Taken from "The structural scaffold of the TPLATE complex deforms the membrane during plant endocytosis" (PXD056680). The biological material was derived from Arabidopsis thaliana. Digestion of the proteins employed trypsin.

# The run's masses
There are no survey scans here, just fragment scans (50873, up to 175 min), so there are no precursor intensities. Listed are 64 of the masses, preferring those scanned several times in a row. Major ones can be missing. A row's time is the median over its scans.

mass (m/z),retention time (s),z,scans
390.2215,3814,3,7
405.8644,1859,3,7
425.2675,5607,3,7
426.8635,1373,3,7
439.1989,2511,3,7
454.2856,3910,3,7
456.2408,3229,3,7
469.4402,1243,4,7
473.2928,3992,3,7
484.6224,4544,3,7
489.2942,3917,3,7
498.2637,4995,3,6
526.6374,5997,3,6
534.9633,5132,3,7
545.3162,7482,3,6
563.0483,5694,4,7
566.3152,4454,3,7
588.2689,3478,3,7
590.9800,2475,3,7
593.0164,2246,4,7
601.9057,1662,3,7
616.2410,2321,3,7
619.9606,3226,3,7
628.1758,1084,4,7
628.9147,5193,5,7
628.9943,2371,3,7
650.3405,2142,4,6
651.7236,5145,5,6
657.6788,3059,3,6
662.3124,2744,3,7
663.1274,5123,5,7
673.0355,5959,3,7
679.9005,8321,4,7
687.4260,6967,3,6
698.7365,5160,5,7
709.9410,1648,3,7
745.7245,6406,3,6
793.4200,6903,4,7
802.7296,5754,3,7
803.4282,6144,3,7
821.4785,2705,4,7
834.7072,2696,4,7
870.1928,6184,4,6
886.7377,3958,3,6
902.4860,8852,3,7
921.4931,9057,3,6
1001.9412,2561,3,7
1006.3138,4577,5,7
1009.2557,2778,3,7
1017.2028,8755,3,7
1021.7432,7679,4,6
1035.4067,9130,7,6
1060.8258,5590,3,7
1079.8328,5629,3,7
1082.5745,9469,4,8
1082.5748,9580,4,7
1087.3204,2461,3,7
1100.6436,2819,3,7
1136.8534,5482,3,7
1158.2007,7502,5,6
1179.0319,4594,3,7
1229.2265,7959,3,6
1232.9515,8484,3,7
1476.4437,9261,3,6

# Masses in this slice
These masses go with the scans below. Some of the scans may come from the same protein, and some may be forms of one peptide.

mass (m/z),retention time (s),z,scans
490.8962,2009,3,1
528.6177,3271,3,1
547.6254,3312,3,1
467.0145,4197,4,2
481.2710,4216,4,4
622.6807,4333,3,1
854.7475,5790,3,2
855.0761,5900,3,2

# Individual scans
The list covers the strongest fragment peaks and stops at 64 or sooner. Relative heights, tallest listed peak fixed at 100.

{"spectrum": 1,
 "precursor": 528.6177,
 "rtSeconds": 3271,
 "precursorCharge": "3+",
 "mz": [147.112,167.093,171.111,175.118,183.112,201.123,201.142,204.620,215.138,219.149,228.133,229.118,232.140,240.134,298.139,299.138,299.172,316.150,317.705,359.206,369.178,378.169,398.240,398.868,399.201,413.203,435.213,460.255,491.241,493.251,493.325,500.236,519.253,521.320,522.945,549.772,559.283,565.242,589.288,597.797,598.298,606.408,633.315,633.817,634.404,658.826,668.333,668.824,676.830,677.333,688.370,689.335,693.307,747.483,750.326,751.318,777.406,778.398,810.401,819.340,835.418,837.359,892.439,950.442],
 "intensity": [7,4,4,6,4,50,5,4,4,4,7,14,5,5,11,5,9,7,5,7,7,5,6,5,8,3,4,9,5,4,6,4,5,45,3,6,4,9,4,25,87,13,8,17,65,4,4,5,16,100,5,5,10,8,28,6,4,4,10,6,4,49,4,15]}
Candidate peptides:
#1 RGPPLIISGSDDGTAK, very strong, 99%
Ion assignments:
  634.404 b(6)
  201.123 y(2)-NH3
  837.359 y(9)
  521.320 b(5)
  750.326 y(8)
  950.442 y(10)
  606.408 a(6)
  693.307 y(7)
  747.483 b(7)
  147.112 y(1)
  819.340 y(9)-H2O
  493.325 a(5)
  317.705 b(6)²⁺
  491.241 y(5)
  204.620 b(4)²⁺
  522.945 prec-NH3³⁺

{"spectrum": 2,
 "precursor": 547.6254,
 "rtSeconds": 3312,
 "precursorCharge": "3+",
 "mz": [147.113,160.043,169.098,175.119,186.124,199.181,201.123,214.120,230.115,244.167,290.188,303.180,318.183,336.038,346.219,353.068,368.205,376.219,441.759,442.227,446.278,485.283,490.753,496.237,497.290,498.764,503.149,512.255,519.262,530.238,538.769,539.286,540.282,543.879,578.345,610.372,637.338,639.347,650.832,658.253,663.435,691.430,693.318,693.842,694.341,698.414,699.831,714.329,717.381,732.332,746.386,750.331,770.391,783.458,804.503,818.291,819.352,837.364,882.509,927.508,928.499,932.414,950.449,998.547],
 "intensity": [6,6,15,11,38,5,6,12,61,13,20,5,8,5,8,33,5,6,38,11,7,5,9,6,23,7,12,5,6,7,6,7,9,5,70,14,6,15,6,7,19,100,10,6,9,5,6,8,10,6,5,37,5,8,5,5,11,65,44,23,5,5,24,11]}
Against scan 1, this peptide measures about 57.02 Da heavier. Shared peaks include scan 1's y(1), y(7), y(8), y(9) and y(10). Moved by the same mass, divided by the ion's charge: scan 1's b(5) to 578.345, b(6) to 691.430, b(6)²⁺ to 346.219.
Candidate peptides:
#1 (+57.02)-RGPPLIISGSDDGTAK, moderate, 65%
Ion assignments:
  691.430 b(6)
  578.345 b(5)
  837.364 y(9)
  230.115 int. GTA
  750.331 y(8)
  950.449 y(10)
  663.435 a(6)
  819.352 y(9)-H2O
  693.318 y(7)
  346.219 b(6)²⁺
  446.278 b(8)²⁺
  376.219 y(4)
  637.338 y(13)²⁺
  201.123 y(2)-NH3
  147.113 y(1)
  368.205 b(3)

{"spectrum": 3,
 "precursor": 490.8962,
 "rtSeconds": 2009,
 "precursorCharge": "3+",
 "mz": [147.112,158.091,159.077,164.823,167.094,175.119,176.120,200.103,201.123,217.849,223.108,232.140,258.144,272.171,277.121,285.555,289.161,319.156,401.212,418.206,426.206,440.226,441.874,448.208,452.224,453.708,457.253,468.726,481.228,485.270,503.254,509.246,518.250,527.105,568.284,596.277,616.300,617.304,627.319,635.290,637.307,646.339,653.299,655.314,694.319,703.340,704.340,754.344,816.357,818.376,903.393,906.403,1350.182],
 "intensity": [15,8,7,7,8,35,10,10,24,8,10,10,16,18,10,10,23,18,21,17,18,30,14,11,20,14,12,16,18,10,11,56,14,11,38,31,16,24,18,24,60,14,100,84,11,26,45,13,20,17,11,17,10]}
Candidate peptides:
#1 (+57.02)-RPEQSYGSGYGGR, moderate, 75%
Ion assignments:
  653.299 y(7)
  655.314 b(5)
  637.307 b(5)-H2O
  509.246 y(5)
  568.284 b(4)
  175.119 y(1)
  596.277 y(6)
  440.226 b(3)
  635.290 y(7)-H2O
  289.161 y(3)
  816.357 y(8)
  452.224 y(4)
  627.319 a(5)
  319.156 b(5)-H2O²⁺
  818.376 b(6)
  903.393 y(9)
  232.140 y(2)
  176.120 y(1) M+1
  158.091 y(1)-NH3

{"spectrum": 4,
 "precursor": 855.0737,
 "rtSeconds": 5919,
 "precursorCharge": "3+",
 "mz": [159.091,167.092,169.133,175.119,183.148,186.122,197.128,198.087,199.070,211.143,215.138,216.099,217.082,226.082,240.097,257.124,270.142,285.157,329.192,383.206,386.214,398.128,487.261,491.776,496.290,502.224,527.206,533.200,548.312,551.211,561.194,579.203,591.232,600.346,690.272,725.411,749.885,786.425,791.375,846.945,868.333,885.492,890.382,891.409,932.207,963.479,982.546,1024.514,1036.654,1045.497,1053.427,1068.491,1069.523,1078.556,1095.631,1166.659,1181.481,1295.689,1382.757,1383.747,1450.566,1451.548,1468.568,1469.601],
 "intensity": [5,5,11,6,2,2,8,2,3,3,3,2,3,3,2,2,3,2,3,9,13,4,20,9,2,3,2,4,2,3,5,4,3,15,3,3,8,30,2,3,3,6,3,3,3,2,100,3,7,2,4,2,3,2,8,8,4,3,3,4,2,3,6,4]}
Candidate peptides:
#1 ENN(+0.98)GYSTTGQQSEALPVWITGPGR, strong, 95%
Ion assignments:
  982.546 y(9)
  786.425 y(7)
  487.261 y(5)
  600.346 y(6)
  386.214 y(4)
  169.133 int. PV-CO
  491.776 y(9)²⁺
  383.206 int. PVW
  1095.631 y(10)
  197.128 int. PV
  1166.659 y(11)
  175.119 y(1)
  1468.568 b(14)
  885.492 y(8)
  159.091 Imm-W
  561.194 b(5)-H2O
  398.128 b(4)-H2O
  579.203 b(5)
  868.333 b(8)
  211.143 int. LP
  329.192 y(3)
  551.211 a(5)
  1451.548 b(14)-NH3
  226.082 b(2)-H2O
  215.138 int. IT
  217.082 int. SE
  199.070 int. SE-H2O
  1450.566 b(14)-H2O
  257.124 int. QQ
  216.099 a(2)
  496.290 int. LPVW
  183.148 int. LP-CO
  548.312 y(10)²⁺

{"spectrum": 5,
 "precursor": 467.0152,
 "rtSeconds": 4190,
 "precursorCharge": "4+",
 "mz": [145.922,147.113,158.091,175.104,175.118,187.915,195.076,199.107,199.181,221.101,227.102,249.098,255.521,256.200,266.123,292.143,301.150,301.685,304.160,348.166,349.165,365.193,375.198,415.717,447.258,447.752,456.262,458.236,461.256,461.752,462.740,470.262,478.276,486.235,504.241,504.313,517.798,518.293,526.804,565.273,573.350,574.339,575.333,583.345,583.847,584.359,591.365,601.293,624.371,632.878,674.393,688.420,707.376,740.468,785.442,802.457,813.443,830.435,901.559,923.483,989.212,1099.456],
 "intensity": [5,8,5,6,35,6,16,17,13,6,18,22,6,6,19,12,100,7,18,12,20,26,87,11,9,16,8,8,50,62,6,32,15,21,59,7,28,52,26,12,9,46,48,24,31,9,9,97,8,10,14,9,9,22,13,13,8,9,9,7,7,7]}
Candidate peptides:
#1 QHVIIPNHILVPEAER, very strong, 99%
Ion assignments:
  301.150 y(5)²⁺
  601.293 y(5)
  375.198 y(3)
  461.752 b(8)-NH3²⁺
  504.241 y(4)
  518.293 b(9)-NH3²⁺
  461.256 b(4)-NH3
  575.333 int. PNHIL
  574.339 b(5)-NH3
  175.118 y(1)
  470.262 b(8)²⁺
  583.847 b(10)²⁺ M+1
  517.798 b(9)-H2O²⁺
  526.804 b(9)²⁺
  365.193 b(3)
  583.345 b(10)²⁺
  249.098 b(2)-NH3
  486.235 y(4)-H2O
  266.123 b(2)
  227.102 int. PE
  304.160 y(2)
  199.107 int. PE-CO
  478.276 b(4)
  674.393 int. PNHILV
  802.457 b(7)
  348.166 b(3)-NH3
  292.143 y(5)-H2O²⁺
  632.878 b(11)²⁺
  688.420 b(6)
  573.350 b(5)-H2O
  591.365 b(5)
  813.443 y(7)
  624.371 b(11)-NH3²⁺
  158.091 y(1)-NH3

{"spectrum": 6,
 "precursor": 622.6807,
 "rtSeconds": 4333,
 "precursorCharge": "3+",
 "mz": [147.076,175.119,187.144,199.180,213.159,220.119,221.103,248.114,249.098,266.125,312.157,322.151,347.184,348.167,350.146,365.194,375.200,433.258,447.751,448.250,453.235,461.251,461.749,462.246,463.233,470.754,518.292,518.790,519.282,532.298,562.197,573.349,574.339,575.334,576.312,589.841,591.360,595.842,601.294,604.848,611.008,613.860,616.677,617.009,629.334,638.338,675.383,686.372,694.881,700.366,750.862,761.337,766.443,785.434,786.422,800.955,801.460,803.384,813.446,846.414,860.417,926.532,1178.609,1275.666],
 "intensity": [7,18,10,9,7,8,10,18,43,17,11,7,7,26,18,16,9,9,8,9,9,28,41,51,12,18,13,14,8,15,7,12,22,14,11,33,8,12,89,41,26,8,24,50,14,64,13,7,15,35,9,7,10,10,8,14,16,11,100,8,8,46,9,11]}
Relative to scan 5, this peptide measures about 0.99 Da heavier. The peaks in common include that scan's b(2), b(3), b(5), y(1), y(3), y(5) and y(7). Moved by the same mass, divided by the ion's charge: that scan's b(8)²⁺ to 470.754.
Candidate peptides:
#1 QHVIIPN(+0.98)HILVPEAER, very strong, 98%
Ion assignments:
  813.446 y(7)
  601.294 y(5)
  638.338 y(11)²⁺
  462.246 b(8)-NH3²⁺
  617.009 prec-NH3³⁺
  926.532 y(8)
  249.098 b(2)-NH3
  461.749 b(8)-H2O²⁺
  700.366 y(6)
  461.251 b(4)-NH3
  348.167 b(3)-NH3
  616.677 prec-H2O³⁺
  574.339 b(5)-NH3
  248.114 b(2)-H2O
  175.119 y(1)
  470.754 b(8)²⁺
  350.146 int. PN(+0.98)H
  266.125 b(2)
  801.460 y(14)²⁺ M+1
  365.194 b(3)
  694.881 y(12)²⁺
  532.298 y(9)²⁺
  518.790 b(9)-H2O²⁺ M+1
  629.334 y(11)-H2O²⁺
  800.955 y(14)²⁺
  518.292 b(9)-H2O²⁺
  675.383 int. PN(+0.98)HILV
  573.349 b(5)-H2O
  463.233 int. IPN(+0.98)H
  1275.666 y(11)
  576.312 int. PN(+0.98)HIL
  785.434 b(7)-H2O
  1178.609 y(10)
  375.200 y(3)
  591.360 b(5)
  786.422 b(7)-NH3
  347.184 b(3)-H2O
  686.372 y(12)-NH3²⁺
  213.159 int. VI

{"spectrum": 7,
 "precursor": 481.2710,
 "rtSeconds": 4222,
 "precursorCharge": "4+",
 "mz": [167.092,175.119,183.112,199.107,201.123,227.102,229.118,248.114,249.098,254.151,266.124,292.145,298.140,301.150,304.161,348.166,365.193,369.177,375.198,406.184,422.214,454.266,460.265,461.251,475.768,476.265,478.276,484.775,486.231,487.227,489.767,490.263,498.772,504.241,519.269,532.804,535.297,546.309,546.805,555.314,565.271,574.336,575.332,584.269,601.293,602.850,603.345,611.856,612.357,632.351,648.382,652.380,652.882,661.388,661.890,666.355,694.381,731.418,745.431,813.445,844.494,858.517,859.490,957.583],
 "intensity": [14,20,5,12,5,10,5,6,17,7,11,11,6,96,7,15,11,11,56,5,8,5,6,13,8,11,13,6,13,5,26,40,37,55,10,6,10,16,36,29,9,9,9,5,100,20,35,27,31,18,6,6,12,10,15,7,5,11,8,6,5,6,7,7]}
Compared with scan 5, the neutral mass is about 57.02 Da heavier. The peaks in common include scan 5's b(4), y(1), y(2), y(3), y(4), y(5), y(5)²⁺ and y(7). Shifted by that mass, divided by the ion's charge: that scan's b(8)²⁺ to 498.772, b(9)²⁺ to 555.314, b(10)²⁺ to 611.856, b(11)²⁺ to 661.388.
Candidate peptides:
#1 QHVIIPNH(+57.02)ILVPEAER, moderate, 65%
Ion assignments:
  601.293 y(5)
  301.150 y(5)²⁺
  375.198 y(3)
  504.241 y(4)
  490.263 b(8)-NH3²⁺
  498.772 b(8)²⁺
  546.805 b(9)-NH3²⁺
  603.345 b(10)-NH3²⁺
  612.357 b(10)²⁺ M+1
  555.314 b(9)²⁺
  611.856 b(10)²⁺
  489.767 b(8)-H2O²⁺
  602.850 b(10)-H2O²⁺
  175.119 y(1)
  632.351 int. PNH(+57.02)IL
  249.098 b(2)-NH3
  546.309 b(9)-H2O²⁺
  661.890 b(11)²⁺ M+1
  348.166 b(3)-NH3
  478.276 b(4)
  486.231 y(4)-H2O
  461.251 b(4)-NH3
  652.882 b(11)-NH3²⁺
  199.107 int. PE-CO
  292.145 y(5)-H2O²⁺
  365.193 b(3)
  731.418 int. PNH(+57.02)ILV
  266.124 b(2)
  661.388 b(11)²⁺
  227.102 int. PE
  535.297 int. NH(+57.02)IL
  519.269 int. IPNH(+57.02)
  574.336 b(5)-NH3
  422.214 int. NH(+57.02)I
  666.355 y(11)²⁺
  304.161 y(2)
  248.114 b(2)-H2O
  813.445 y(7)
  652.380 b(11)-H2O²⁺
  460.265 b(4)-H2O
  298.140 int. PEA
  584.269 y(5)-NH3
  406.184 int. PNH(+57.02)

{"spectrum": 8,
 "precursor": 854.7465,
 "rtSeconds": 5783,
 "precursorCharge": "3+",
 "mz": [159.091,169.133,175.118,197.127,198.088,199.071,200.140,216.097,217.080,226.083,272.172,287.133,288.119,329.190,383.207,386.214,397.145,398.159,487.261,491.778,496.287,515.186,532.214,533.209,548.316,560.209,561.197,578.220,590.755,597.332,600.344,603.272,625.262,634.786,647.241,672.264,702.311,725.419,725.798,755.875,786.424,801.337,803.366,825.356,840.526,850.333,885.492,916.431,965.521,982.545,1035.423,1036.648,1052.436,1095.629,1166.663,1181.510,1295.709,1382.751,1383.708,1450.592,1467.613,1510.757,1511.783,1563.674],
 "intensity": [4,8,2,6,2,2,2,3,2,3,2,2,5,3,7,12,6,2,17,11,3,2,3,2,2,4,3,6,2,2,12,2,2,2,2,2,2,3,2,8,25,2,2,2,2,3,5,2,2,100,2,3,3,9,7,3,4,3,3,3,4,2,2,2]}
Against scan 4, the neutral mass is about 0.98 Da lighter. Recurring here: that scan's y(6), y(7), y(8), y(9), y(9)²⁺, y(10), y(10)²⁺ and y(11). Moved by the same mass: scan 4's b(5) to 578.220, b(14) to 1467.613.
Candidate peptides:
#1 ENNGYSTTGQQSEALPVWITGPGR, very strong, 99%
Ion assignments:
  982.545 y(9)
  786.424 y(7)
  487.261 y(5)
  386.214 y(4)
  600.344 y(6)
  491.778 y(9)²⁺
  1095.629 y(10)
  169.133 int. PV-CO
  383.207 int. PVW
  1166.663 y(11)
  578.220 b(5)
  397.145 b(4)-H2O
  197.127 int. PV
  885.492 y(8)
  288.119 int. SEA
  159.091 Imm-W
  1295.709 y(12)
  1467.613 b(14)
  560.209 b(5)-H2O
  561.197 b(5)-NH3
  1382.751 y(13)
  329.190 y(3)
  226.083 b(2)-H2O
  1052.436 b(10)
  216.097 a(2)
  175.118 y(1)
  217.080 int. SE
  199.071 int. SE-H2O
  965.521 y(9)-NH3
  548.316 y(10)²⁺
  647.241 b(6)-H2O
  287.133 int. TGQ

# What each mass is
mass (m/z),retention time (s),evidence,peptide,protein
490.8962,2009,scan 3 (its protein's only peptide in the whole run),(+57.02)-RPEQSYGSGYGGR (uncertain),"At5g39570, if the peptide is right (rests on one peptide)"
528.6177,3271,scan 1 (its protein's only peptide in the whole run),RGPPLIISGSDDGTAK,At2g43770 (O22826) (rests on one peptide)
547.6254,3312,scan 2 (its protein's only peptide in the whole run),(+57.02)-RGPPLIISGSDDGTAK (uncertain),"At2g43770 (O22826), if the peptide is right (rests on one peptide)"
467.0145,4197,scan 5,QHVIIPNHILVPEAER,Flocculation protein (DUF1296) (Q0WUY5)
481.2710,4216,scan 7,QHVIIPNH(+57.02)ILVPEAER (uncertain),"Flocculation protein (DUF1296) (Q0WUY5), if the peptide is right"
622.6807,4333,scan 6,QHVIIPN(+0.98)HILVPEAER,Flocculation protein (DUF1296) (Q0WUY5)
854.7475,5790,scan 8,ENNGYSTTGQQSEALPVWITGPGR,Flocculation protein (DUF1296) (Q0WUY5)
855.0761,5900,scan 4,ENN(+0.98)GYSTTGQQSEALPVWITGPGR,Flocculation protein (DUF1296) (Q0WUY5)

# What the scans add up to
- Scans 4, 5, 6 and 8: 2 peptides of Flocculation protein (DUF1296) (At3g07660, Q0WUY5). These scans cover residues 367-382 and 737-760 of its 841 residues. Scan 7 may belong here too.